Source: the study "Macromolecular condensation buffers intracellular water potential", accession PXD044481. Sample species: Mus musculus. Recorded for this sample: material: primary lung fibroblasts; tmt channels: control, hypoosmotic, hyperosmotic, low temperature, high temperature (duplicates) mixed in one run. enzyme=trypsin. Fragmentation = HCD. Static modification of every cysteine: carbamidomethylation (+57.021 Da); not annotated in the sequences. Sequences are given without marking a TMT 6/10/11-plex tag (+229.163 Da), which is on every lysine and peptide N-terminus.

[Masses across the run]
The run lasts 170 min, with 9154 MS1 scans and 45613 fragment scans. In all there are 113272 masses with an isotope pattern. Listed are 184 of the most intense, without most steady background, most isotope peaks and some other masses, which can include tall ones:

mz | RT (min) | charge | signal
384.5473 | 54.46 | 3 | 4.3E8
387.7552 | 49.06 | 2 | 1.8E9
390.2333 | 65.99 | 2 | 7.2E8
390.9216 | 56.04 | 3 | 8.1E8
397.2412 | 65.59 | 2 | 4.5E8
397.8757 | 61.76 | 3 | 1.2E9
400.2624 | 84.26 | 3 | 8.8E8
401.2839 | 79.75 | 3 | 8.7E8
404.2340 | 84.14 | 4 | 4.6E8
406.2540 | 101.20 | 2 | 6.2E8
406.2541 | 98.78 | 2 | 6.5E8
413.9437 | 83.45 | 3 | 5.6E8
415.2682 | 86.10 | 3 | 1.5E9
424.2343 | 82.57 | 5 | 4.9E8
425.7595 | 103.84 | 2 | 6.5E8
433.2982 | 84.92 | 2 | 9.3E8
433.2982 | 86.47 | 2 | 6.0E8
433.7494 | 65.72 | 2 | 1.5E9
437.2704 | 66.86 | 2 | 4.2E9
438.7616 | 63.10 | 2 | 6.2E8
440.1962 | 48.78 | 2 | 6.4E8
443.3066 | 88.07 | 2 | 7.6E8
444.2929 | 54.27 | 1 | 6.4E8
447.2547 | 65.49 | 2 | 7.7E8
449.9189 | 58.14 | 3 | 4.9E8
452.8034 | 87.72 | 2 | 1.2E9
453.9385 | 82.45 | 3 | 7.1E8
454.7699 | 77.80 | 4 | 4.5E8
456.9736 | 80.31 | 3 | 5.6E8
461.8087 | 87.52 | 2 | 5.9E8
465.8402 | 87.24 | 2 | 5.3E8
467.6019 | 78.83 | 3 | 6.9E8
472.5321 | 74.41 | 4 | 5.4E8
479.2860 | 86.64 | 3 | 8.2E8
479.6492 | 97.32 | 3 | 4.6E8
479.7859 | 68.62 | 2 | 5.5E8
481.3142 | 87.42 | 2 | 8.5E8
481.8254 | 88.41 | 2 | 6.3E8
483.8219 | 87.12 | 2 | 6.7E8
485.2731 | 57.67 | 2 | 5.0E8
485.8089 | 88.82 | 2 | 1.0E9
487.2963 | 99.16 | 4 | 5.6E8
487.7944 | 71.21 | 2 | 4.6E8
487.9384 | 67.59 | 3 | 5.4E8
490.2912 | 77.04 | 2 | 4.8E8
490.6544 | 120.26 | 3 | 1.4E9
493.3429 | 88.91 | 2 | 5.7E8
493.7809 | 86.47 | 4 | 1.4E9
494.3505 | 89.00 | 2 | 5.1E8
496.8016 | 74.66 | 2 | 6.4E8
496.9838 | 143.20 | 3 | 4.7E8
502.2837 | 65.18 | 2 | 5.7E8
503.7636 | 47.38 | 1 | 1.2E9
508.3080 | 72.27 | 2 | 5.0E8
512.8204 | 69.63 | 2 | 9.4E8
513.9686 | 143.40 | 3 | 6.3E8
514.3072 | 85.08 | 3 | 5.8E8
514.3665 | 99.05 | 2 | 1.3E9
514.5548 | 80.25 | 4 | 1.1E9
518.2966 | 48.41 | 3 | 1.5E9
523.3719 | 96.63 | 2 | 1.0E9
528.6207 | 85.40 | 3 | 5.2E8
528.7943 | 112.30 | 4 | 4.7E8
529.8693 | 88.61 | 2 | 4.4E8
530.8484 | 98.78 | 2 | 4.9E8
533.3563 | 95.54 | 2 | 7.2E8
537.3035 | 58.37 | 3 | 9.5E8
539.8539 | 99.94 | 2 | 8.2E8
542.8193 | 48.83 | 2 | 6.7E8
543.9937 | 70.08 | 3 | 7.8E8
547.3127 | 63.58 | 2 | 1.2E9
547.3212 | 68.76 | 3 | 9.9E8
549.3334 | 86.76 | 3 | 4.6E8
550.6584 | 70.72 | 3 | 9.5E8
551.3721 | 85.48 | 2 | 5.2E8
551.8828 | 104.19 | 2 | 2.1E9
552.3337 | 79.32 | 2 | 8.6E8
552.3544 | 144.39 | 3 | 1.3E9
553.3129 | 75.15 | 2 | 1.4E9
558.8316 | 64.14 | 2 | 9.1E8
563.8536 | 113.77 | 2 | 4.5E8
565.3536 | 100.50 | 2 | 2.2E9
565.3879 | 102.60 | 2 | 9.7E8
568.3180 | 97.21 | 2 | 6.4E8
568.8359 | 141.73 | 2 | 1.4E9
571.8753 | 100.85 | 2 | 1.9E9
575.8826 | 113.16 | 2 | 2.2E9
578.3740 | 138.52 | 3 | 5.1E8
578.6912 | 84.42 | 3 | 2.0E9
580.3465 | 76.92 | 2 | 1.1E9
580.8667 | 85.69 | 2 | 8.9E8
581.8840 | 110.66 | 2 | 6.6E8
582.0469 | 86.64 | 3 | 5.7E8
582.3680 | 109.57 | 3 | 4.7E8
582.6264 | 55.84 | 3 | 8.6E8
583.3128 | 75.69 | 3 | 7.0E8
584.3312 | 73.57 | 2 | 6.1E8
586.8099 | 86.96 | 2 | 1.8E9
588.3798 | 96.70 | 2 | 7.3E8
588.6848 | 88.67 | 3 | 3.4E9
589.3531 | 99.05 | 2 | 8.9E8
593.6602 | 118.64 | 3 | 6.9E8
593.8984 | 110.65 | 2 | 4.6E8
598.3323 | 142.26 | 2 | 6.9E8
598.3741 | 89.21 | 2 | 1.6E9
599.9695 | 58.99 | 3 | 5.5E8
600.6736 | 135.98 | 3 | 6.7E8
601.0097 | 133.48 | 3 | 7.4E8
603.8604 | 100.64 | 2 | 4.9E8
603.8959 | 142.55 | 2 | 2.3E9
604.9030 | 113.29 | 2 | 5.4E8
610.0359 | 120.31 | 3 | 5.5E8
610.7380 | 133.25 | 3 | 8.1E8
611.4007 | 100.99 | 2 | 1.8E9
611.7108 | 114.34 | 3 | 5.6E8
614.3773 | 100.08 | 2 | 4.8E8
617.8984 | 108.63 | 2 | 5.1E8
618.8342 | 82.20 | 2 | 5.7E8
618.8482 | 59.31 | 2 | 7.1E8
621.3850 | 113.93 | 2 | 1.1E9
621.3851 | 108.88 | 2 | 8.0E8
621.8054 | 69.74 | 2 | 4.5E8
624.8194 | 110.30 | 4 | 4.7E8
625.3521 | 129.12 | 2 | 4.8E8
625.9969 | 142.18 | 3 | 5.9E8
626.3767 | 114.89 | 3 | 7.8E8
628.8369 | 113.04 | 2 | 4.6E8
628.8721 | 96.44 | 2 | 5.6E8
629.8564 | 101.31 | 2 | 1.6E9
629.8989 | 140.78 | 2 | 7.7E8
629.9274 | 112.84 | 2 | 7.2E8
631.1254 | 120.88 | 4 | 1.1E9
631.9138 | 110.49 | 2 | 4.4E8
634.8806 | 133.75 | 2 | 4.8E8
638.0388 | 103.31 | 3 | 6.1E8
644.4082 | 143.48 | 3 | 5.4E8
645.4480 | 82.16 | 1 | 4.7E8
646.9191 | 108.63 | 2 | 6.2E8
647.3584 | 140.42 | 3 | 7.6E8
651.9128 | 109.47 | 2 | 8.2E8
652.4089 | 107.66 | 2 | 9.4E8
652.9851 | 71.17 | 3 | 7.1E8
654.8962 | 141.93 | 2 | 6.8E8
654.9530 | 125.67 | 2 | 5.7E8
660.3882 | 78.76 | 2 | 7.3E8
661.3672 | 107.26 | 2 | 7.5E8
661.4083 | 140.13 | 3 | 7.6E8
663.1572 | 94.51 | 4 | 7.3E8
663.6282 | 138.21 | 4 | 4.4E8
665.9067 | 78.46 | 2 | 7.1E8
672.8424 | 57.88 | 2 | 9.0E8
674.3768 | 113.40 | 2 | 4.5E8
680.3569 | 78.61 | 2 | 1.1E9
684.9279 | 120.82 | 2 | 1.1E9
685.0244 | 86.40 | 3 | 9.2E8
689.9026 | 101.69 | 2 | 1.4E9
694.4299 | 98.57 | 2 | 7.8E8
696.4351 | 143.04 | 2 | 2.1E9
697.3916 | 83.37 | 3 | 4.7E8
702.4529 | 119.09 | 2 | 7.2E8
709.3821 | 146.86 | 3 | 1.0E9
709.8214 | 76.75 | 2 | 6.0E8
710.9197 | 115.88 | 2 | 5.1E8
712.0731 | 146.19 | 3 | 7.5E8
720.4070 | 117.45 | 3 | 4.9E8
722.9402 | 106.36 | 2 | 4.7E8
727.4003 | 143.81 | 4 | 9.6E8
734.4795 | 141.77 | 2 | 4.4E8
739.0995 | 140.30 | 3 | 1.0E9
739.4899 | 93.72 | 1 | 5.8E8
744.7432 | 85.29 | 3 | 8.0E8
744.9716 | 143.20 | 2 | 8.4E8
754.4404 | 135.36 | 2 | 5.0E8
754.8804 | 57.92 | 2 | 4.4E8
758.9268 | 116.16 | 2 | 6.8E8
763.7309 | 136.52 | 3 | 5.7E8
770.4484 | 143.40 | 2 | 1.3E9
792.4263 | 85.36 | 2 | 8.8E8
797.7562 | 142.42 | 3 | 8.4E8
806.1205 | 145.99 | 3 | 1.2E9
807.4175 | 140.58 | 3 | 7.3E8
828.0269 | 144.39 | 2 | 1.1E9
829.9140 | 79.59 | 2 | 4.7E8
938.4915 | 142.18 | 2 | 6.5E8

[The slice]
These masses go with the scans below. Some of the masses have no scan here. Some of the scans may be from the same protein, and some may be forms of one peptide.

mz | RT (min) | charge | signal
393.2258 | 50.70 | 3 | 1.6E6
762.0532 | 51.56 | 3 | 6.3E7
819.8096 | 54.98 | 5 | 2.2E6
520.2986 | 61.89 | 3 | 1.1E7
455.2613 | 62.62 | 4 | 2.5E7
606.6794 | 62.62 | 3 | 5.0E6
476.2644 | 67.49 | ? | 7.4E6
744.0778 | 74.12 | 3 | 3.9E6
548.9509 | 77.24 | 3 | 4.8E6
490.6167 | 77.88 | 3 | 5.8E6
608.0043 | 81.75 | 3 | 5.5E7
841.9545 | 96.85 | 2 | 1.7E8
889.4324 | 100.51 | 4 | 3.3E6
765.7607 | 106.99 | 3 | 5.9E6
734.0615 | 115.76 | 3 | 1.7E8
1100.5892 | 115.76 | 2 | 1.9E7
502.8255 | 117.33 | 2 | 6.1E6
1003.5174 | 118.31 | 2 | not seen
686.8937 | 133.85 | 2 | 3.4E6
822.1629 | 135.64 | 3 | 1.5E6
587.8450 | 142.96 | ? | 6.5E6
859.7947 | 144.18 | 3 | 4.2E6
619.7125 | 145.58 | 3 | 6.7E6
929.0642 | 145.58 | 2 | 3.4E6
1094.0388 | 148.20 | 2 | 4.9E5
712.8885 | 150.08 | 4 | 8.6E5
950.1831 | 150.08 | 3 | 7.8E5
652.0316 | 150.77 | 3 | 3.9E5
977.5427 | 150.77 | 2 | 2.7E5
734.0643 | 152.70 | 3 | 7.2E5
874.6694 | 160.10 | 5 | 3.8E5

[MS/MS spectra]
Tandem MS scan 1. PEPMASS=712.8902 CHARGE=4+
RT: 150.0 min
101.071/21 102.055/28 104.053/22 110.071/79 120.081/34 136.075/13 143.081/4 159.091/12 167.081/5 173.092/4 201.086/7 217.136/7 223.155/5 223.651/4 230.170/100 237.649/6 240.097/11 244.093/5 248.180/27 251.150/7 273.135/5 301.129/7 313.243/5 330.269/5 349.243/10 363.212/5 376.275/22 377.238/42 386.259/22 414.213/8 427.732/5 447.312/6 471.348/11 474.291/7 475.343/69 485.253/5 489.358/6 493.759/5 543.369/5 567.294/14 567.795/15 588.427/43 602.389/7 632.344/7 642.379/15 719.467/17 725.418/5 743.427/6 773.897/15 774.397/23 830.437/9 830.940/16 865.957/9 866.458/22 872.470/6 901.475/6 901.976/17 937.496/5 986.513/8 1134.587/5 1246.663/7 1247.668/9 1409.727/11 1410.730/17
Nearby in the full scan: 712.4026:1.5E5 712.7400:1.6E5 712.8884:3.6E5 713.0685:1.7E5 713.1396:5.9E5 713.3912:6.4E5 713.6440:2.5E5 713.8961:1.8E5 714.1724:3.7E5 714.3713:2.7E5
Ranked matches:
1) FPPATENFLYHLAAAEQMLKV | 99%
Ion assignments:
* 101.071 = Imm-Q
* 102.055 = Imm-E
* 104.053 = Imm-M
* 110.071 = Imm-H
* 120.081 = Imm-F
* 136.075 = Imm-Y
* 143.081 = AA internal
* 173.092 = AT internal
* 201.086 = AE internal
* 223.155 = HL-CO internal
* 230.170 = whole tag
* 244.093 = EN internal
* 251.150 = HL internal
* 273.135 = YH-CO internal
* 301.129 = YH internal
* 349.243 = a1
* 377.238 = b1
* 414.213 = LYH internal
* 471.348 = LK internal
* 474.291 = b2
* 475.343 = y2
* 485.253 = YHLA internal
* 588.427 = y3
* 602.389 = MLK internal
* 642.379 = b4
* 719.467 = y4
* 725.418 = b5-H2O
* 743.427 = b5
* 773.897 = b11^2+
* 774.397 = b11^2+ isotope
* 830.437 = b12^2+
* 830.940 = b12^2+ isotope
* 865.957 = b13^2+
* 872.470 = b6
* 901.475 = b14^2+
* 986.513 = b7
* 1246.663 = b9
* 1247.668 = b9 isotope
* 1409.727 = b10
* 1410.730 = b10 isotope

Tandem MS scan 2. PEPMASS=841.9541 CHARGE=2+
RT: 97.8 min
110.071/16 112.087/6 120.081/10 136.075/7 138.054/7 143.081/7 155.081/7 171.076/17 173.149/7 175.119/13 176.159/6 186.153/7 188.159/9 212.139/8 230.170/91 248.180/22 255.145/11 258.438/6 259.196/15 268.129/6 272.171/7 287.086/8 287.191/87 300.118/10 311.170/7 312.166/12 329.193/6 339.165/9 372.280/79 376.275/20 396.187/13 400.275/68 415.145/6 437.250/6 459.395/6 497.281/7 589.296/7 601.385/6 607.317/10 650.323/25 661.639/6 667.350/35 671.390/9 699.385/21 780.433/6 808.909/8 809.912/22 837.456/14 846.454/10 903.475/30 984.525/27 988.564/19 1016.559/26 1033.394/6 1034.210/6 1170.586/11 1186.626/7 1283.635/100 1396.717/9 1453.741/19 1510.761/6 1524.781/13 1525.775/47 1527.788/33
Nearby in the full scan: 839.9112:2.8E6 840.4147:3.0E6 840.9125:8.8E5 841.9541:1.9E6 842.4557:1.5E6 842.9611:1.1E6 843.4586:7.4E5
Ranked matches:
1) GLP[+15.9949]GEFGLP[+15.9949]GPAGPR | 75%
Ion assignments:
* 112.087 = Imm-R-NH3
* 120.081 = Imm-F
* 143.081 = P[+15.9949]G-CO internal
* 155.081 = GP internal
* 171.076 = P[+15.9949]G internal
* 175.119 = y1
* 230.170 = whole tag
* 255.145 = y2-NH3
* 259.196 = a1
* 268.129 = P[+15.9949]GP internal
* 272.171 = y2
* 287.191 = b1
* 300.118 = P[+15.9949]GE internal
* 312.166 = y3-NH3
* 329.193 = y3
* 339.165 = P[+15.9949]GPA internal
* 372.280 = a2
* 396.187 = P[+15.9949]GPAG internal
* 400.275 = b2
* 497.281 = y5
* 650.323 = y7-NH3
* 667.350 = y7
* 671.390 = a5
* 699.385 = b5
* 780.433 = y8
* 837.456 = y9
* 846.454 = b6
* 903.475 = b7
* 984.525 = y10
* 988.564 = a8
* 1016.559 = b8
* 1170.586 = y12
* 1186.626 = b10
* 1283.635 = y13
* 1396.717 = y14

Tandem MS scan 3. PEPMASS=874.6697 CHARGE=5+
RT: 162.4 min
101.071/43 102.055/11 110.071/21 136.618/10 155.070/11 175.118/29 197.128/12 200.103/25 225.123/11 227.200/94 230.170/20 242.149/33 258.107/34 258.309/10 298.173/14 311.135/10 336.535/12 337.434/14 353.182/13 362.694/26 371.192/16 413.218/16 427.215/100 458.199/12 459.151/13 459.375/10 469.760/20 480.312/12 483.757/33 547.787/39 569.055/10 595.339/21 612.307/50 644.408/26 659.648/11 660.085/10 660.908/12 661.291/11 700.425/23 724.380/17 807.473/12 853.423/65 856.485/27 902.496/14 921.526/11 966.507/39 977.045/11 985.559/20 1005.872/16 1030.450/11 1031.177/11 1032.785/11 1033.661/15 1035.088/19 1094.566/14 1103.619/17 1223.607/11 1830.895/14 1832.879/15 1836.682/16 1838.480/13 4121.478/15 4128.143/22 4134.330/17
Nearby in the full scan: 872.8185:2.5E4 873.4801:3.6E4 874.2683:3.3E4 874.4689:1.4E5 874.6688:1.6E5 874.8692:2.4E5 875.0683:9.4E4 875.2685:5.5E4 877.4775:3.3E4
Ranked matches: no confident match

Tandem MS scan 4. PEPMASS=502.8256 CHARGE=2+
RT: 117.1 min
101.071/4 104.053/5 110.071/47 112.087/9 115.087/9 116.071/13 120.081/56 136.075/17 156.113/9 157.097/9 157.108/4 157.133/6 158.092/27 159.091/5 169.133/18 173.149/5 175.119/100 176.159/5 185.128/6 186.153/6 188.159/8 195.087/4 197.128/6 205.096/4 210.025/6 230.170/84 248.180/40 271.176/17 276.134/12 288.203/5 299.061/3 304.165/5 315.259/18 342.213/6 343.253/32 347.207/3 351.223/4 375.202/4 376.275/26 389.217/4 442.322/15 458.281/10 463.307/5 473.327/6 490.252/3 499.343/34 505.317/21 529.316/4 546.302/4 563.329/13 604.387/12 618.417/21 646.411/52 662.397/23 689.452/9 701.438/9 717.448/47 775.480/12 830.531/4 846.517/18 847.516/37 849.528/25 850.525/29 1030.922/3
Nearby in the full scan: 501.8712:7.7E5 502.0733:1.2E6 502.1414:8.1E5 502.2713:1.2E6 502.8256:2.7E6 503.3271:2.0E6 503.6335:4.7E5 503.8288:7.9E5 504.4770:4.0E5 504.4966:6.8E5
Ranked matches:
1) LVGFALR | 99%
Ion assignments:
* 112.087 = Imm-R-NH3
* 120.081 = Imm-F
* 157.097 = VG internal
* 157.108 = y1-H2O
* 157.133 = AL-CO internal
* 158.092 = y1-NH3
* 175.119 = y1
* 185.128 = AL internal
* 205.096 = GF internal
* 230.170 = whole tag
* 271.176 = y2-NH3
* 276.134 = GFA internal
* 288.203 = y2
* 304.165 = VGF internal
* 315.259 = a1
* 342.213 = y3-NH3
* 343.253 = b1
* 375.202 = VGFA internal
* 389.217 = GFAL internal
* 442.322 = b2
* 499.343 = b3
* 546.302 = y5-NH3
* 563.329 = y5
* 618.417 = a4
* 646.411 = b4
* 662.397 = y6
* 689.452 = a5
* 717.448 = b5
* 830.531 = b6

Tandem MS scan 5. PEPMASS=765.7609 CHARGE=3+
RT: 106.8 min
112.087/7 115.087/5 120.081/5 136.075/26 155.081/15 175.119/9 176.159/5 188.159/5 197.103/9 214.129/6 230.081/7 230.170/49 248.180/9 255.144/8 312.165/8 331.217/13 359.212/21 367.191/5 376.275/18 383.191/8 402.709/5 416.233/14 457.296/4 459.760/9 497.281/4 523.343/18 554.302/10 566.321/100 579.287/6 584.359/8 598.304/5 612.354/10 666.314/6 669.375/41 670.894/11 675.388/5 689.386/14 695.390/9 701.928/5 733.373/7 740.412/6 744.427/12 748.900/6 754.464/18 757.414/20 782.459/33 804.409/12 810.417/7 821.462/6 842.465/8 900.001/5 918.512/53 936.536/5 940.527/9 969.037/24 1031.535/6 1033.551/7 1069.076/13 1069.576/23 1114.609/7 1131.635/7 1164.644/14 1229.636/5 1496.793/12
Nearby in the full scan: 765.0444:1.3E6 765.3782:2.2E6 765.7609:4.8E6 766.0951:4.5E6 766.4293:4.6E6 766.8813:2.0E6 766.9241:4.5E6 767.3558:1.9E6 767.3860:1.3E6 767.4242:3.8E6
Ranked matches:
1) EGPVGLPGIDGRPGPIGPAGPR | 99%
Ion assignments:
* 112.087 = Imm-R-NH3
* 155.081 = GP internal
* 175.119 = y1
* 214.129 = GR internal
* 230.170 = whole tag
* 255.144 = y2-NH3
* 312.165 = y3-NH3
* 331.217 = a1
* 359.212 = b1
* 383.191 = PGID internal
* 416.233 = b2
* 459.760 = y10^2+
* 497.281 = y5
* 554.302 = y6
* 566.321 = y12^2+
* 584.359 = a4
* 612.354 = b4
* 669.375 = b5
* 689.386 = b12^2+
* 748.900 = y16-NH3^2+
* 754.464 = a6
* 757.414 = y16^2+
* 782.459 = b6
* 821.462 = y9
* 842.465 = y18^2+
* 900.001 = b17^2+
* 918.512 = y10
* 936.536 = b8
* 940.527 = y20^2+
* 969.037 = y21^2+
* 1114.609 = y12-NH3
* 1131.635 = y12
* 1164.644 = b10
* 1229.636 = y13-NH3
* 1496.793 = y16-NH3

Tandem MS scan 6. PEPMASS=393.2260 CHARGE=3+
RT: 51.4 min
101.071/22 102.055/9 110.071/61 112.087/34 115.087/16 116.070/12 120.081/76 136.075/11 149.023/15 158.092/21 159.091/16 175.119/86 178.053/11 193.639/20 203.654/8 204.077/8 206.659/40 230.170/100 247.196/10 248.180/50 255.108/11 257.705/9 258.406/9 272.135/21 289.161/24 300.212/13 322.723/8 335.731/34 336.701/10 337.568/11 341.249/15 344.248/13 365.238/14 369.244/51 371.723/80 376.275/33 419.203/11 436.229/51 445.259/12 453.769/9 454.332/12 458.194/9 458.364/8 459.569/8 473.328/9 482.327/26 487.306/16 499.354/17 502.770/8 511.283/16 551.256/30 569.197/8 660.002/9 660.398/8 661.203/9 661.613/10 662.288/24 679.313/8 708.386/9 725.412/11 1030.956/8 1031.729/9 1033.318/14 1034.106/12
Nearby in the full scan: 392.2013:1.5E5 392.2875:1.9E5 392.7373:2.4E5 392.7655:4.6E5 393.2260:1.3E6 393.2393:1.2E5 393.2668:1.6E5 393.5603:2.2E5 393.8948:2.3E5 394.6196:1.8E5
Ranked matches:
1) RLQDFNR | 99%
Ion assignments:
* 101.071 = Imm-Q
* 112.087 = Imm-R-NH3
* 120.081 = Imm-F
* 158.092 = y1-NH3
* 175.119 = y1
* 193.639 = b1^2+
* 230.170 = whole tag
* 272.135 = y2-NH3
* 289.161 = y2
* 371.723 = b4^2+
* 419.203 = y3-NH3
* 436.229 = y3
* 445.259 = b5^2+
* 482.327 = b2-NH3
* 499.354 = b2
* 551.256 = y4
* 662.288 = y5-NH3
* 679.313 = y5
* 725.412 = b4-NH3

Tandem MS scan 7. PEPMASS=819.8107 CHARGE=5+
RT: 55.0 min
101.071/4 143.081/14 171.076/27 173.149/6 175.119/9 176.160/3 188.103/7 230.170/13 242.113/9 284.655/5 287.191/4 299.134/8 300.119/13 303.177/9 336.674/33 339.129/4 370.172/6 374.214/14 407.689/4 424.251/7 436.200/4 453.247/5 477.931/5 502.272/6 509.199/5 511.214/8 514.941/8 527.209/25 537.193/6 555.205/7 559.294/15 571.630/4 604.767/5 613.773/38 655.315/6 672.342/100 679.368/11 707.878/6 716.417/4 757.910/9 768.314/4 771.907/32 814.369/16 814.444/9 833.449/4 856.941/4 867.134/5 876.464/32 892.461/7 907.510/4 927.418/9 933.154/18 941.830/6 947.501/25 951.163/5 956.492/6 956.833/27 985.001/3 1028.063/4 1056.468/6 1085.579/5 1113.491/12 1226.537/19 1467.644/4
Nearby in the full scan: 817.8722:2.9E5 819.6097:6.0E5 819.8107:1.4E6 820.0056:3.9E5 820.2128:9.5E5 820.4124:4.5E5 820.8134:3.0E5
Ranked matches: none found

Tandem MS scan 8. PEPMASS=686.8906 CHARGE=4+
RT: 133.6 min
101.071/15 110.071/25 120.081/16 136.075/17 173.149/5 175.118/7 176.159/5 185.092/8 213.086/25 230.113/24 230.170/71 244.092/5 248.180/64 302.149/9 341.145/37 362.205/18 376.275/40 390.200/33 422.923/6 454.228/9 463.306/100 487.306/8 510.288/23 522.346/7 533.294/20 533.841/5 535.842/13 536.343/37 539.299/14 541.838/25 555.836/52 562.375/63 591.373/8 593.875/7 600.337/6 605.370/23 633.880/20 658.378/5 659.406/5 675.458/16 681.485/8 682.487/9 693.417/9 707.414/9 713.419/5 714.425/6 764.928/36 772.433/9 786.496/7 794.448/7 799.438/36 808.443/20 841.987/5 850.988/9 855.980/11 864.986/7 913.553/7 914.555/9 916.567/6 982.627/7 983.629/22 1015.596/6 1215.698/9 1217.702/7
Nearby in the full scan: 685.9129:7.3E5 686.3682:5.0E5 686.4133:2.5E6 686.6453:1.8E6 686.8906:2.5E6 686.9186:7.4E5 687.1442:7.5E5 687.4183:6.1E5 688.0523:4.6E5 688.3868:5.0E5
Ranked matches: no confident match

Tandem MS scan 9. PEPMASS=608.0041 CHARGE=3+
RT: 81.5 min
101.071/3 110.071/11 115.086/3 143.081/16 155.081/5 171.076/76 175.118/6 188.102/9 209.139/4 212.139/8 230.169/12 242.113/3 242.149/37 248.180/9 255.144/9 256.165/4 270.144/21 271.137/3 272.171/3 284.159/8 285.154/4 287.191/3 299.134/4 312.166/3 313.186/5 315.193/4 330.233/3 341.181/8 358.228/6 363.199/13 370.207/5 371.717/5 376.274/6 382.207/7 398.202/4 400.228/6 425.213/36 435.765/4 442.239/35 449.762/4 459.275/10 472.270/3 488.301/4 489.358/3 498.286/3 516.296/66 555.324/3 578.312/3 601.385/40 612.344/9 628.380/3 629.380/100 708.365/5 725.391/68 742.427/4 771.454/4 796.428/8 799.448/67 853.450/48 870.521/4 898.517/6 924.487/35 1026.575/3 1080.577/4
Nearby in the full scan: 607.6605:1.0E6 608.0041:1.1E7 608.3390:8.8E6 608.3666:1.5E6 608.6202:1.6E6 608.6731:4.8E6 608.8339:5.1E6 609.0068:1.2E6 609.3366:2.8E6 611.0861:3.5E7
Ranked matches:
1) GATGLP[+15.9949]GVAGAP[+15.9949]GLP[+15.9949]GPR | 75%
Ion assignments:
* 143.081 = P[+15.9949]G-CO internal
* 155.081 = GP internal
* 171.076 = P[+15.9949]G internal
* 175.118 = y1
* 230.169 = whole tag
* 242.113 = GAP[+15.9949] internal
* 255.144 = y2-NH3
* 270.144 = P[+15.9949]GV internal
* 272.171 = y2
* 284.159 = GLP[+15.9949] internal
* 285.154 = GVAG internal
* 287.191 = b1
* 299.134 = GAP[+15.9949]G internal
* 312.166 = y3-NH3
* 330.233 = a2
* 341.181 = GLP[+15.9949]G internal
* 358.228 = b2
* 363.199 = y7^2+
* 398.202 = P[+15.9949]GVAG internal
* 425.213 = y4-NH3
* 442.239 = y4
* 459.275 = b3
* 488.301 = a4
* 498.286 = b4-H2O
* 516.296 = b4
* 555.324 = y5
* 601.385 = a5
* 612.344 = y6
* 629.380 = b5
* 708.365 = y7-NH3
* 725.391 = y7
* 742.427 = b6
* 771.454 = a7
* 796.428 = y8
* 799.448 = b7
* 853.450 = y9
* 870.521 = a8
* 898.517 = b8
* 924.487 = y10
* 1026.575 = b10
* 1080.577 = y12

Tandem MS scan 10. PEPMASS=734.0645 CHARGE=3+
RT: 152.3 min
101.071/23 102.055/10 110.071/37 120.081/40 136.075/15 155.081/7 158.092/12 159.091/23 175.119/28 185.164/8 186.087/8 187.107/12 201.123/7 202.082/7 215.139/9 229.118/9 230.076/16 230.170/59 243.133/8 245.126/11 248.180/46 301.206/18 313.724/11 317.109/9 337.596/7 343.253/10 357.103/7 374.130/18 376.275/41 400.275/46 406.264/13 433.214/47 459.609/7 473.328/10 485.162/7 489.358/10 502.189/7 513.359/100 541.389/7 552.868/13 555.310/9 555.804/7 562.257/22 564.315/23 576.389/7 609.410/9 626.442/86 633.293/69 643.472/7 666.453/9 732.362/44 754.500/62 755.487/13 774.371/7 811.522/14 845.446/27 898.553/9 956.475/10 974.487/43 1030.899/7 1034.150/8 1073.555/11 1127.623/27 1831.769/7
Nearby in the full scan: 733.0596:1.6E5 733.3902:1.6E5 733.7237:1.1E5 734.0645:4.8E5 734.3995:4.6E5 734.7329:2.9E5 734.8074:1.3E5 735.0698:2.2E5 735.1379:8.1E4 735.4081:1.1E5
Ranked matches:
1) AVLLQGSNDVELVAEGNSR | 99%
Ion assignments:
* 101.071 = Imm-Q
* 102.055 = Imm-E
* 158.092 = y1-NH3
* 175.119 = y1
* 186.087 = QG internal
* 201.123 = VE-CO internal
* 202.082 = SN internal
* 215.139 = EL-CO internal
* 229.118 = VE internal
* 230.076 = ND internal
* 230.170 = whole tag
* 243.133 = EL internal
* 245.126 = y2-NH3
* 301.206 = b1
* 317.109 = SND internal
* 374.130 = GSND internal
* 400.275 = b2
* 433.214 = y4
* 513.359 = b3
* 562.257 = y5
* 626.442 = b4
* 633.293 = y6
* 732.362 = y7
* 754.500 = b5
* 811.522 = b6
* 845.446 = y8
* 898.553 = b7
* 956.475 = y9-H2O
* 974.487 = y9
* 1073.555 = y10
* 1127.623 = b9

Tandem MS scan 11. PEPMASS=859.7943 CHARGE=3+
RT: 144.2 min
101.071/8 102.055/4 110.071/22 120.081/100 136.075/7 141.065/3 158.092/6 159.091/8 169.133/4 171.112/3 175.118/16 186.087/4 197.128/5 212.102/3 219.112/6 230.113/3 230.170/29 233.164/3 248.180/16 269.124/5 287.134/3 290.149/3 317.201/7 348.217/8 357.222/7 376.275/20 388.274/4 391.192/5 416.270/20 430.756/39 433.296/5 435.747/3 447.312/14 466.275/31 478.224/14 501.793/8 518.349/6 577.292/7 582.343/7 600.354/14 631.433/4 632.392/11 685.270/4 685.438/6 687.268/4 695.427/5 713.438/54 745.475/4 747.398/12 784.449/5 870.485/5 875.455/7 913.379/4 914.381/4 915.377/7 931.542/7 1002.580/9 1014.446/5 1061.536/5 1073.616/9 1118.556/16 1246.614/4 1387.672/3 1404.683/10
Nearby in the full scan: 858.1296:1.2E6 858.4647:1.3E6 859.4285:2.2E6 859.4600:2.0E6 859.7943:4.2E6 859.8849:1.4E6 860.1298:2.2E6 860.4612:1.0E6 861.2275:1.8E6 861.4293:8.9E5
Ranked matches:
1) SVPSIFAAAVGTQGWQGLVSSER via the M+1 peak | 99%
Ion assignments:
* 101.071 = Imm-Q
* 102.055 = Imm-E
* 120.081 = Imm-F
* 158.092 = y1-NH3
* 159.091 = Imm-W
* 169.133 = VP-CO internal
* 171.112 = AV internal
* 175.118 = y1
* 186.087 = QG internal
* 197.128 = VP internal
* 212.102 = TQ-H2O internal
* 219.112 = FA internal
* 230.113 = TQ internal
* 230.170 = whole tag
* 287.134 = y2-NH3
* 290.149 = FAA internal
* 317.201 = b1
* 388.274 = a2
* 391.192 = y3
* 416.270 = b2
* 478.224 = y4
* 577.292 = y5
* 582.343 = b4-H2O
* 600.354 = b4
* 685.438 = a5
* 695.427 = b5-H2O
* 713.438 = b5
* 747.398 = y7
* 875.455 = y8
* 931.542 = b7
* 1002.580 = b8
* 1061.536 = y9
* 1073.616 = b9
* 1118.556 = y10
* 1246.614 = y11
* 1404.683 = y13

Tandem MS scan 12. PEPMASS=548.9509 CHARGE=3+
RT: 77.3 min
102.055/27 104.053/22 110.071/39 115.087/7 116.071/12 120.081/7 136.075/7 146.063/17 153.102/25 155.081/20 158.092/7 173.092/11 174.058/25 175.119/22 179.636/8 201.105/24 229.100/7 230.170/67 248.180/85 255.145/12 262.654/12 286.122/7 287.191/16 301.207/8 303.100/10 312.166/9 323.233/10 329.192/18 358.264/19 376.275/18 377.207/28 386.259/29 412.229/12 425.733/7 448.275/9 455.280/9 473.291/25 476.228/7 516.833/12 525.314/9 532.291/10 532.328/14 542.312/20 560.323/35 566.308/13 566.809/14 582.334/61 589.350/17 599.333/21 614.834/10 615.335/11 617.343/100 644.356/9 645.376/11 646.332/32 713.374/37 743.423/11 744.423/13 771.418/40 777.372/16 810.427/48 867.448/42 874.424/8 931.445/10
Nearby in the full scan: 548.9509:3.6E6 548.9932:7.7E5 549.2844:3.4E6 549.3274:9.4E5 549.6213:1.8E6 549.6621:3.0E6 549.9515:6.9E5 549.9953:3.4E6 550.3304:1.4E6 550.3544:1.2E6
Ranked matches:
1) GVSSGPGPMGLM[+15.9949]GPR | 99%
Ion assignments:
* 104.053 = Imm-M
* 158.092 = y1-NH3
* 175.119 = y1
* 230.170 = whole tag
* 255.145 = y2-NH3
* 286.122 = GPM internal
* 287.191 = b1
* 312.166 = y3-NH3
* 329.192 = y3
* 358.264 = a2
* 386.259 = b2
* 412.229 = y4-CH4SO
* 455.280 = b3-H2O
* 473.291 = b3
* 476.228 = y4
* 525.314 = y5-CH4SO
* 532.328 = a4
* 542.312 = b4-H2O
* 560.323 = b4
* 582.334 = y6-CH4SO
* 589.350 = a5
* 599.333 = b5-H2O
* 617.343 = b5
* 646.332 = y6
* 713.374 = y7-CH4SO
* 743.423 = a7
* 771.418 = b7
* 777.372 = y7
* 810.427 = y8-CH4SO
* 867.448 = y9-CH4SO
* 874.424 = y8
* 931.445 = y9

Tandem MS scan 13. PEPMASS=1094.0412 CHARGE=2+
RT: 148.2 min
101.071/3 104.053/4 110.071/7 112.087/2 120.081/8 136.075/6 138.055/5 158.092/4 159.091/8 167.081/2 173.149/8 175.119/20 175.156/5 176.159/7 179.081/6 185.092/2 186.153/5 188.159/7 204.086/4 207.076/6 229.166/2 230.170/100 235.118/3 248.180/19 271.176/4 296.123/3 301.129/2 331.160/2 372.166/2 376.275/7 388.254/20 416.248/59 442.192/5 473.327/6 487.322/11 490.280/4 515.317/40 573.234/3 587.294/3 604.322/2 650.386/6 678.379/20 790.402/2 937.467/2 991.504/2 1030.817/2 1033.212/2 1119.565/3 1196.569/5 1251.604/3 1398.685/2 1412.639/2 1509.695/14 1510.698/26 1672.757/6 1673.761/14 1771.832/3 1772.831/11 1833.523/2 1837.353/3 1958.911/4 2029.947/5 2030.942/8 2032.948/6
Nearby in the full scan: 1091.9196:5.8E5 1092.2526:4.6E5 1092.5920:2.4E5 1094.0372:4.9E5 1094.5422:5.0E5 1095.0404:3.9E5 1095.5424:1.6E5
Ranked matches:
1) WVYPSEQMFWNAMLR | 99%
Ion assignments:
* 101.071 = Imm-Q
* 104.053 = Imm-M
* 112.087 = Imm-R-NH3
* 120.081 = Imm-F
* 136.075 = Imm-Y
* 158.092 = y1-NH3
* 159.091 = Imm-W
* 167.081 = PS-H2O internal
* 175.119 = y1
* 185.092 = PS internal
* 230.170 = whole tag
* 271.176 = y2-NH3
* 301.129 = WN internal
* 372.166 = WNA internal
* 388.254 = a1
* 416.248 = b1
* 442.192 = PSEQ internal
* 487.322 = a2
* 490.280 = y4
* 515.317 = b2
* 573.234 = PSEQM internal
* 587.294 = y5-NH3
* 604.322 = y5
* 650.386 = a3
* 678.379 = b3
* 790.402 = y6
* 937.467 = y7
* 991.504 = b6
* 1119.565 = b7
* 1196.569 = y9
* 1412.639 = y11
* 1509.695 = y12
* 1510.698 = y12 isotope
* 1672.757 = y13
* 1771.832 = y14

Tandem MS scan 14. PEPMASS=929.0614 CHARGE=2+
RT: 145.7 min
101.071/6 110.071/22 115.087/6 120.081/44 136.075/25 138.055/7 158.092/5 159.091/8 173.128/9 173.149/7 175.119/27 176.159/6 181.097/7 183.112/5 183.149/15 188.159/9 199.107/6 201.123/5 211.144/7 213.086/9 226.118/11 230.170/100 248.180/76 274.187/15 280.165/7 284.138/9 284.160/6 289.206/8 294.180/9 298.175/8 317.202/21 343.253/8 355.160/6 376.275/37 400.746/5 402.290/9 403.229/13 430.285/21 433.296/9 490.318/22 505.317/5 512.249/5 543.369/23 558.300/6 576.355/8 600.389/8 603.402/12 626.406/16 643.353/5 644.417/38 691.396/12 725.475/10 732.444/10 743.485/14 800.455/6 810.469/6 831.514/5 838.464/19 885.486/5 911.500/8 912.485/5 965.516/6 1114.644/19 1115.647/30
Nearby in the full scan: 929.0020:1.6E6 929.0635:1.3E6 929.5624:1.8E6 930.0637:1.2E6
Ranked matches:
1) SILTVPWVELGGK | 99%
Ion assignments:
* 159.091 = Imm-W
* 230.170 = whole tag
* 280.165 = TVP-H2O internal
* 289.206 = a1
* 298.175 = TVP internal
* 317.202 = b1
* 376.275 = y1
* 402.290 = a2
* 430.285 = b2
* 433.296 = y2
* 490.318 = y3
* 512.249 = PWVE internal
* 543.369 = b3
* 603.402 = y4
* 626.406 = b4-H2O
* 644.417 = b4
* 725.475 = b5-H2O
* 732.444 = y5
* 743.485 = b5
* 831.514 = y6
* 1114.644 = y8

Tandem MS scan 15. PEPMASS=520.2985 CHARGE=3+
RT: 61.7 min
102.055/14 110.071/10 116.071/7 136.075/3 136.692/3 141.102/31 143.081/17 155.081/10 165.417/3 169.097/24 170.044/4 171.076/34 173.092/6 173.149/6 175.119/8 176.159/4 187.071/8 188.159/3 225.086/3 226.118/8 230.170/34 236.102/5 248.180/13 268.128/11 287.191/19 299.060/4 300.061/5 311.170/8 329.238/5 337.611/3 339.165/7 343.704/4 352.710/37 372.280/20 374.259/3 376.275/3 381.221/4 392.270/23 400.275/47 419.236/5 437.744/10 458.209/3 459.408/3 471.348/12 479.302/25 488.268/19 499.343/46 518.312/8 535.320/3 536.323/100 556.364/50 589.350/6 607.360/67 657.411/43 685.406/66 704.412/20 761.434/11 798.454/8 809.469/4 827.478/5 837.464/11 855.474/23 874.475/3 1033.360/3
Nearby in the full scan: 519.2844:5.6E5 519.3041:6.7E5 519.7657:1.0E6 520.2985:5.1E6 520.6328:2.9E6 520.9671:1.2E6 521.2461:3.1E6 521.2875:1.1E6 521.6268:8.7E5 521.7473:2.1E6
Ranked matches: unassigned

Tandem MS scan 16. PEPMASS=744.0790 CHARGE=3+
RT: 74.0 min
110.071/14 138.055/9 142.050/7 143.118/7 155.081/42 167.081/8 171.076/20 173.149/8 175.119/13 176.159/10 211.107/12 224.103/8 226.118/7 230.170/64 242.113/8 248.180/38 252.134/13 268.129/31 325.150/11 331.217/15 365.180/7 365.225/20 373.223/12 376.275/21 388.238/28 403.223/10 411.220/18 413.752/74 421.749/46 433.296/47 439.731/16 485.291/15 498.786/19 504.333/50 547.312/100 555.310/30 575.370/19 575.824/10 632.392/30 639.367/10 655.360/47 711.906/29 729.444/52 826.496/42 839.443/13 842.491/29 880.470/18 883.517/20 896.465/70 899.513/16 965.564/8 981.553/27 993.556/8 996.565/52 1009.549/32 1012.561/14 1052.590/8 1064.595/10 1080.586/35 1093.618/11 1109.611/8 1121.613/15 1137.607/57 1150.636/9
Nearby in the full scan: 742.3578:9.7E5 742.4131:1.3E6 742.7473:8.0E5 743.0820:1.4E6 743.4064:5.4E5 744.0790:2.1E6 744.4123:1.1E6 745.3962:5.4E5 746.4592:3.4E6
Ranked matches:
1) TGPP[+15.9949]GPSGIAGPP[+15.9949]GPPGAAGK | 70%
Ion assignments:
* 155.081 = GP internal
* 171.076 = P[+15.9949]G internal
* 211.107 = PP[+15.9949] internal
* 224.103 = GPS-H2O internal
* 226.118 = AGP internal
* 230.170 = whole tag
* 242.113 = GPS internal
* 252.134 = GPP internal
* 268.129 = GPP[+15.9949] internal
* 325.150 = GPP[+15.9949]G internal
* 331.217 = b1
* 365.180 = PP[+15.9949]GP internal
* 365.225 = y6^2+
* 376.275 = y1
* 388.238 = b2
* 413.752 = y7^2+
* 433.296 = y2
* 485.291 = b3
* 498.786 = y9^2+
* 504.333 = y3
* 547.312 = y10^2+
* 575.370 = y4
* 575.824 = y11^2+
* 632.392 = y5
* 655.360 = b5
* 729.444 = y6
* 826.496 = y7
* 839.443 = b7
* 883.517 = y8
* 896.465 = b8
* 981.553 = a9
* 996.565 = y9
* 1009.549 = b9
* 1052.590 = a10
* 1080.586 = b10
* 1093.618 = y10
* 1109.611 = a11
* 1137.607 = b11
* 1150.636 = y11

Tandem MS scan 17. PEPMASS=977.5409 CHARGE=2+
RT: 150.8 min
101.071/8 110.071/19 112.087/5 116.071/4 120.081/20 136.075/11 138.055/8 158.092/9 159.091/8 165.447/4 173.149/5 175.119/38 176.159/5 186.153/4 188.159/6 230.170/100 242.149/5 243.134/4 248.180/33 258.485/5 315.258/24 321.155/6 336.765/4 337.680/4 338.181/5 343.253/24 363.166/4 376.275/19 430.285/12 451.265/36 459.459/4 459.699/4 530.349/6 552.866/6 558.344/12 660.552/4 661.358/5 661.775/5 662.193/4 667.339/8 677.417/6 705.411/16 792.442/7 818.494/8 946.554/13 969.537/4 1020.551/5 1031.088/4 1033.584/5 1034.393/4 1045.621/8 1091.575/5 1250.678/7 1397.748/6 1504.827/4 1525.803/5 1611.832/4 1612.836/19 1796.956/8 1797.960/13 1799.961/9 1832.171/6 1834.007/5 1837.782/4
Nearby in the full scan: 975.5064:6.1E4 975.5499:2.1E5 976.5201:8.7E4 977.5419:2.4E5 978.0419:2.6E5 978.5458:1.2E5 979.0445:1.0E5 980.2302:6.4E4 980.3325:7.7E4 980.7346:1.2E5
Ranked matches:
1) ISQFLQVLETDLYR | 99%
Ion assignments:
* 101.071 = Imm-Q
* 112.087 = Imm-R-NH3
* 120.081 = Imm-F
* 136.075 = Imm-Y
* 158.092 = y1-NH3
* 175.119 = y1
* 230.170 = whole tag
* 315.258 = a1
* 321.155 = y2-NH3
* 338.181 = y2
* 343.253 = b1
* 363.166 = SQF internal
* 430.285 = b2
* 451.265 = y3
* 530.349 = a3
* 558.344 = b3
* 667.339 = y5
* 677.417 = a4
* 705.411 = b4
* 818.494 = b5
* 946.554 = b6
* 1045.621 = b7
* 1611.832 = y13

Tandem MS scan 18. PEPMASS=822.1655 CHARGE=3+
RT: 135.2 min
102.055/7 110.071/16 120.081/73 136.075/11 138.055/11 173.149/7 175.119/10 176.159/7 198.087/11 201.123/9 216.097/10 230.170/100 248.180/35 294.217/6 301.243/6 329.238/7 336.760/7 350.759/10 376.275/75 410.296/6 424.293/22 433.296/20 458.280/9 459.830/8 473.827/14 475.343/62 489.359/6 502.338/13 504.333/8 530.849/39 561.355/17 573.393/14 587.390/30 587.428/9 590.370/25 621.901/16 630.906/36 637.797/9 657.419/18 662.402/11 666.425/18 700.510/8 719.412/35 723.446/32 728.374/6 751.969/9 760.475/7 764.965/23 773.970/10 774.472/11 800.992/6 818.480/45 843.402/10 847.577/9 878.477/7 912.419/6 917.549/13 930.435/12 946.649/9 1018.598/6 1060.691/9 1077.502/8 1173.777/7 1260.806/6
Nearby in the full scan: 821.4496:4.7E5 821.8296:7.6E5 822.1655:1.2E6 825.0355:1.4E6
Ranked matches:
1) KIFVGGLSANTVVEDVK via the M+1 peak | 99%
Ion assignments:
* 102.055 = Imm-E
* 120.081 = Imm-F
* 198.087 = NT-H2O internal
* 201.123 = LS internal
* 216.097 = NT internal
* 230.170 = whole tag
* 294.217 = b1^2+
* 350.759 = b2^2+
* 376.275 = y1
* 424.293 = b3^2+
* 473.827 = b4^2+
* 475.343 = y2
* 502.338 = b5^2+
* 530.849 = b6^2+
* 587.390 = b7^2+
* 587.428 = b1
* 590.370 = y3
* 621.901 = b8-H2O^2+
* 630.906 = b8^2+
* 657.419 = b9-H2O^2+
* 666.425 = b9^2+
* 700.510 = b2
* 719.412 = y4
* 723.446 = b10^2+
* 764.965 = b11-H2O^2+
* 773.970 = b11^2+
* 774.472 = b11^2+ isotope
* 818.480 = y5
* 847.577 = b3
* 917.549 = y6
* 946.649 = b4
* 1018.598 = y7
* 1060.691 = b6
* 1173.777 = b7
* 1260.806 = b8

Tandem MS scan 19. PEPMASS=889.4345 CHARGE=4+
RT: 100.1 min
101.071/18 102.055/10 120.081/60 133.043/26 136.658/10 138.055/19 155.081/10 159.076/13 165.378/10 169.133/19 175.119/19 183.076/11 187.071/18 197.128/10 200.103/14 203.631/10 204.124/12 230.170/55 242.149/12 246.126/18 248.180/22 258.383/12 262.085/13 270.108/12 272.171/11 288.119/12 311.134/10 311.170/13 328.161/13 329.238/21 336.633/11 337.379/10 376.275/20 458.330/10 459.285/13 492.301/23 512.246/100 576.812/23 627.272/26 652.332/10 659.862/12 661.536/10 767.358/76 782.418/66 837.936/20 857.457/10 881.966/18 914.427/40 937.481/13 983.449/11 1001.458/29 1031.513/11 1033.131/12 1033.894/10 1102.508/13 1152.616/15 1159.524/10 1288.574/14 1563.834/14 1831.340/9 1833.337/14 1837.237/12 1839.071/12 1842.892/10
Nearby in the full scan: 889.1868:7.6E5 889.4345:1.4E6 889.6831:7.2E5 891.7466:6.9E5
Ranked matches:
1) VYCDFSTGETCIQAQPVNTPAKN[+0.9840]SYSR via the M+2 peak | 90%
Ion assignments:
* 101.071 = Imm-Q
* 102.055 = Imm-E
* 120.081 = Imm-F
* 133.043 = Imm-C(cam)
* 159.076 = TG internal
* 169.133 = PV-CO internal
* 175.119 = y1
* 187.071 = GE internal
* 197.128 = PV internal
* 200.103 = QA internal
* 230.170 = whole tag
* 242.149 = IQ internal
* 262.085 = TC internal
* 270.108 = TGE-H2O internal
* 288.119 = TGE internal
* 311.170 = PVN internal
* 328.161 = QAQ internal
* 329.238 = b1
* 492.301 = b2
* 512.246 = y4
* 576.812 = y8^2+
* 627.272 = y5
* 652.332 = b3
* 767.358 = b4
* 782.418 = y12^2+
* 837.936 = y13-NH3^2+
* 881.966 = y14^2+
* 914.427 = b5
* 937.481 = y15-NH3^2+
* 983.449 = b6-H2O
* 1001.458 = b6
* 1102.508 = b7
* 1152.616 = y8
* 1159.524 = b8
* 1288.574 = b9
* 1563.834 = y12

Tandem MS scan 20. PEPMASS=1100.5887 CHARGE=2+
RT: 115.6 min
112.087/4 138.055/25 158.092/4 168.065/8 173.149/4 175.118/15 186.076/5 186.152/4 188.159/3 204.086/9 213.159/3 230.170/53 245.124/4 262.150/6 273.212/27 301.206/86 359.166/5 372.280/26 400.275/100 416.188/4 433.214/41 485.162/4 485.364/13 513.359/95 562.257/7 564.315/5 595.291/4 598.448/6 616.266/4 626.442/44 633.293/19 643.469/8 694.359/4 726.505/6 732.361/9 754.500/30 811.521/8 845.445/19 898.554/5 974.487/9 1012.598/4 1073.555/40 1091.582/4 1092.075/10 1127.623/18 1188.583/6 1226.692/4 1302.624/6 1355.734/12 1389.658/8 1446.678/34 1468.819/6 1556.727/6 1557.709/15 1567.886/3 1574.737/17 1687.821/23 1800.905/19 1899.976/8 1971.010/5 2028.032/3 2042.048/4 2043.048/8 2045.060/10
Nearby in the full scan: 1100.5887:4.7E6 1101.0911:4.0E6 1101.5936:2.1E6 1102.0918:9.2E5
Same neutral mass as scan 10, at another charge, but 37 min earlier. Recurring here: that scan's y1, y4, y5, y6, y7, y8, y9 and y10.
Ranked matches:
1) AVLLQGSNDVELVAEGNSR | 99%
Ion assignments:
* 112.087 = Imm-R-NH3
* 158.092 = y1-NH3
* 175.118 = y1
* 213.159 = VL internal
* 230.170 = whole tag
* 245.124 = y2-NH3
* 262.150 = y2
* 273.212 = a1
* 301.206 = b1
* 359.166 = y3-NH3
* 372.280 = a2
* 400.275 = b2
* 416.188 = y4-NH3
* 433.214 = y4
* 485.364 = a3
* 513.359 = b3
* 562.257 = y5
* 598.448 = a4
* 616.266 = y6-NH3
* 626.442 = b4
* 633.293 = y6
* 726.505 = a5
* 732.361 = y7
* 754.500 = b5
* 811.521 = b6
* 845.445 = y8
* 898.554 = b7
* 974.487 = y9
* 1012.598 = b8
* 1073.555 = y10
* 1091.582 = prec-H2O^2+
* 1092.075 = prec-NH3^2+
* 1127.623 = b9
* 1188.583 = y11
* 1226.692 = b10
* 1302.624 = y12
* 1355.734 = b11
* 1389.658 = y13
* 1446.678 = y14
* 1468.819 = b12
* 1556.727 = y15-H2O
* 1557.709 = y15-NH3
* 1567.886 = b13
* 1574.737 = y15
* 1687.821 = y16
* 1800.905 = y17
* 1899.976 = y18

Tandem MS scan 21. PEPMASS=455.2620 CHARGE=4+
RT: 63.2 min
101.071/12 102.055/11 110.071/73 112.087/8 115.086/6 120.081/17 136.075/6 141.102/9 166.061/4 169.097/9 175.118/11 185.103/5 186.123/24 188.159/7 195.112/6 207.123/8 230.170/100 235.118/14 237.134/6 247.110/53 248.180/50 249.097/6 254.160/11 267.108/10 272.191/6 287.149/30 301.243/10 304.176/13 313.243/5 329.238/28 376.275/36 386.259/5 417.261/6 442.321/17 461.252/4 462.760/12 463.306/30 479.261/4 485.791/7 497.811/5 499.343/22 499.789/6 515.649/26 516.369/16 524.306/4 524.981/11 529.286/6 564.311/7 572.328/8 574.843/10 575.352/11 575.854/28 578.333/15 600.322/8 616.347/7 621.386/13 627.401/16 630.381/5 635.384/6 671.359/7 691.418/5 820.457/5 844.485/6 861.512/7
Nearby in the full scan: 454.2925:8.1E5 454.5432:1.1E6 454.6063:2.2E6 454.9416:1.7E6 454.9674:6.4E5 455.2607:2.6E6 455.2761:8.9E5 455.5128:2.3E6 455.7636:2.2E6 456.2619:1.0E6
Ranked matches:
1) VLGQPHHELDSK | 99%
Ion assignments:
* 101.071 = Imm-Q
* 102.055 = Imm-E
* 110.071 = Imm-H
* 230.170 = whole tag
* 301.243 = a1
* 329.238 = b1
* 376.275 = y1
* 442.321 = b2
* 463.306 = y2
* 479.261 = y6^2+
* 499.343 = b3
* 499.789 = b7^2+
* 564.311 = b8^2+
* 578.333 = y3
* 627.401 = b4
* 691.418 = y4
* 820.457 = y5
* 844.485 = b6-NH3
* 861.512 = b6

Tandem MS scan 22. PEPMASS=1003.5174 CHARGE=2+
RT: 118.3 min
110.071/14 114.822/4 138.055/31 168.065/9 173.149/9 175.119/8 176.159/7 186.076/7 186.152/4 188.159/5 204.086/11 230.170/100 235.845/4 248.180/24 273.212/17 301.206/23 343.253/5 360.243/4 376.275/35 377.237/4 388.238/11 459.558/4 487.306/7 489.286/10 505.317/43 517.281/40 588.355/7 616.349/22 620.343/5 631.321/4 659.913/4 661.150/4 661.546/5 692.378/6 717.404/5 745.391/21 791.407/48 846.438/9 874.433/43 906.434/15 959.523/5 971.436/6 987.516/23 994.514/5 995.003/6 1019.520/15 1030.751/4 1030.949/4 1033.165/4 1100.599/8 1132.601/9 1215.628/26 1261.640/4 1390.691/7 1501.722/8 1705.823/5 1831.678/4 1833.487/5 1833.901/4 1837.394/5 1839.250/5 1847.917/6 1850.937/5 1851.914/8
Ranked matches:
1) ASEVEEILDGNDEK | 99%
Ion assignments:
* 230.170 = whole tag
* 273.212 = a1
* 301.206 = b1
* 360.243 = a2
* 376.275 = y1
* 388.238 = b2
* 487.306 = y2-H2O
* 489.286 = a3
* 505.317 = y2
* 517.281 = b3
* 588.355 = a4
* 616.349 = b4
* 620.343 = y3
* 631.321 = y9^2+
* 745.391 = b5
* 791.407 = y5
* 846.438 = a6
* 874.433 = b6
* 906.434 = y6
* 959.523 = a7
* 987.516 = b7
* 994.514 = prec-H2O^2+
* 995.003 = prec-NH3^2+
* 1019.520 = y7
* 1100.599 = b8
* 1132.601 = y8
* 1215.628 = b9
* 1261.640 = y9
* 1390.691 = y10
* 1501.722 = b12
* 1705.823 = y13

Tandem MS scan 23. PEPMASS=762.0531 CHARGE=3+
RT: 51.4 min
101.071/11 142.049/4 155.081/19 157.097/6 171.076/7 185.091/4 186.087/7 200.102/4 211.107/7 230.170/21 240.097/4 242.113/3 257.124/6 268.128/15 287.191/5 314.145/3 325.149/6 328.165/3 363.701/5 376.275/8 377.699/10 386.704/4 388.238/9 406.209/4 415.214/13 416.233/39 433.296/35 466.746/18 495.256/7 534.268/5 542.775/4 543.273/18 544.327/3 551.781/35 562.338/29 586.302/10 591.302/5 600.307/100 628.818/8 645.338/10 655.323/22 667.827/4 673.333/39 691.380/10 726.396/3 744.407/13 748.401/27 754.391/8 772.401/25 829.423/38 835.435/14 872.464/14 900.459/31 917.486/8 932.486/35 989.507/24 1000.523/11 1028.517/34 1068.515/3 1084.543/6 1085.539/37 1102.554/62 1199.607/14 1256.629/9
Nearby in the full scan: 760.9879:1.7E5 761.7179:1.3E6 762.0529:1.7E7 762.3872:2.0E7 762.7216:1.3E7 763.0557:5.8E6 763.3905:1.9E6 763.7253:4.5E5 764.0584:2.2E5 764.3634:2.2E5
Ranked matches:
1) GEP[+15.9949]GSVGAQGPP[+15.9949]GPSGEEGK | 75%
Ion assignments:
* 101.071 = Imm-Q
* 155.081 = GP internal
* 157.097 = VG internal
* 171.076 = P[+15.9949]G internal
* 185.091 = PS internal
* 186.087 = QG internal
* 200.102 = AQ internal
* 211.107 = PP[+15.9949] internal
* 230.170 = whole tag
* 242.113 = GPS internal
* 257.124 = GAQ internal
* 268.128 = GPP[+15.9949] internal
* 287.191 = b1
* 314.145 = GAQG internal
* 325.149 = GPP[+15.9949]G internal
* 376.275 = y1
* 388.238 = a2
* 416.233 = b2
* 433.296 = y2
* 466.746 = y7^2+
* 495.256 = y8^2+
* 542.775 = y9-H2O^2+
* 544.327 = y3-H2O
* 551.781 = y9^2+
* 562.338 = y3
* 586.302 = b4
* 591.302 = y10-H2O^2+
* 600.307 = y10^2+
* 628.818 = y11^2+
* 645.338 = a5
* 655.323 = b5-H2O
* 673.333 = b5
* 691.380 = y4
* 744.407 = a6
* 748.401 = y5
* 754.391 = b6-H2O
* 772.401 = b6
* 829.423 = b7
* 835.435 = y6
* 872.464 = a8
* 900.459 = b8
* 932.486 = y7
* 989.507 = y8
* 1000.523 = a9
* 1028.517 = b9
* 1068.515 = b10-NH3
* 1084.543 = y9-H2O
* 1085.539 = b10
* 1102.554 = y9
* 1199.607 = y10
* 1256.629 = y11

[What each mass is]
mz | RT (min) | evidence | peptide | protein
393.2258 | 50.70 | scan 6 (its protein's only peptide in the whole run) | RLQDFNR | Amotl2 (rests on one peptide)
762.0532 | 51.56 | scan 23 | GEP[+15.9949]GSVGAQGPP[+15.9949]GPSGEEGK (uncertain) | Col1a2, if the peptide is right
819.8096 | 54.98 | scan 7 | unknown | -
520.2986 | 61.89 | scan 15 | unknown | -
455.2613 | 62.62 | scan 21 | VLGQPHHELDSK | Msi2
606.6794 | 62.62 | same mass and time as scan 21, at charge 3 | VLGQPHHELDSK | Msi2
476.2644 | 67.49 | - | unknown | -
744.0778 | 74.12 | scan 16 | TGPP[+15.9949]GPSGIAGPP[+15.9949]GPPGAAGK (uncertain) | Col1a2, if the peptide is right
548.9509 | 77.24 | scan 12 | GVSSGPGPMGLM[+15.9949]GPR | Col1a2
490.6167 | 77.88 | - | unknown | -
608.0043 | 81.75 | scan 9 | GATGLP[+15.9949]GVAGAP[+15.9949]GLP[+15.9949]GPR (uncertain) | Col1a2, if the peptide is right
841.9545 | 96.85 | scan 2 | GLP[+15.9949]GEFGLP[+15.9949]GPAGPR (uncertain) | Col1a2, if the peptide is right
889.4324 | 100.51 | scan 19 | VYCDFSTGETCIQAQPVNTPAKN[+0.9840]SYSR via the M+2 peak | Col1a2
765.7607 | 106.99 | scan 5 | EGPVGLPGIDGRPGPIGPAGPR | Col1a2
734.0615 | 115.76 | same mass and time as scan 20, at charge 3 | AVLLQGSNDVELVAEGNSR | Col1a2
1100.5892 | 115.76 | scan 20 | AVLLQGSNDVELVAEGNSR | Col1a2
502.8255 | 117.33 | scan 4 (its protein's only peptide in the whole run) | LVGFALR | Clcn3 (rests on one peptide)
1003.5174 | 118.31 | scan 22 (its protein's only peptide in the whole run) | ASEVEEILDGNDEK | Smarcb1 (rests on one peptide)
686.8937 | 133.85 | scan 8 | unknown | -
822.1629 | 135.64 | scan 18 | KIFVGGLSANTVVEDVK via the M+1 peak | Msi2
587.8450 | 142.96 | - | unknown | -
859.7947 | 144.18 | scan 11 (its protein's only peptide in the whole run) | SVPSIFAAAVGTQGWQGLVSSER via the M+1 peak | Amotl2 (rests on one peptide)
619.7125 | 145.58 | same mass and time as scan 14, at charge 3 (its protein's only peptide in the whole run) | SILTVPWVELGGK | Osbpl11 (or a close relative) (rests on one peptide)
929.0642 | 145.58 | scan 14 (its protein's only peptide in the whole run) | SILTVPWVELGGK | Osbpl11 (or a close relative) (rests on one peptide)
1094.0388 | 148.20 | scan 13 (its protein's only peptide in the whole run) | WVYPSEQMFWNAMLR | Hccs (rests on one peptide)
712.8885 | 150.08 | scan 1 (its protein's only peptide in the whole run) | FPPATENFLYHLAAAEQMLKV | Dennd10 (rests on one peptide)
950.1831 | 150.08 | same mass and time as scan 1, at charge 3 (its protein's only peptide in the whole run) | FPPATENFLYHLAAAEQMLKV | Dennd10 (rests on one peptide)
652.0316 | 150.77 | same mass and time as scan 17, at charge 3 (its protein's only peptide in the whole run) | ISQFLQVLETDLYR | Cog8 (rests on one peptide)
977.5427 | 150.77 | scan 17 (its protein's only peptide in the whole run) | ISQFLQVLETDLYR | Cog8 (rests on one peptide)
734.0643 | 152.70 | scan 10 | AVLLQGSNDVELVAEGNSR | Col1a2
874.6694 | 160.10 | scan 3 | unknown | -

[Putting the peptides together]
- Scans 5, 10, 12, 19 and 20: 4 peptides of Collagen alpha-2(I) chain (Col1a2, Q01149). These scans cover residues 91-105, 471-492, 1199-1225 and 1295-1313 of its 1372 residues. Scans 2, 9, 16 and 23 may belong here too.
- Scans 6 and 11: 2 peptides of Angiomotin-like protein 2 (Amotl2, Q8K371). These scans cover residues 382-388 and 664-686 of its 772 residues.
- Scans 18 and 21: 2 peptides of RNA-binding protein Musashi homolog 2 (Msi2, Q920Q6). These scans cover residues 78-89 and 111-127 of its 346 residues.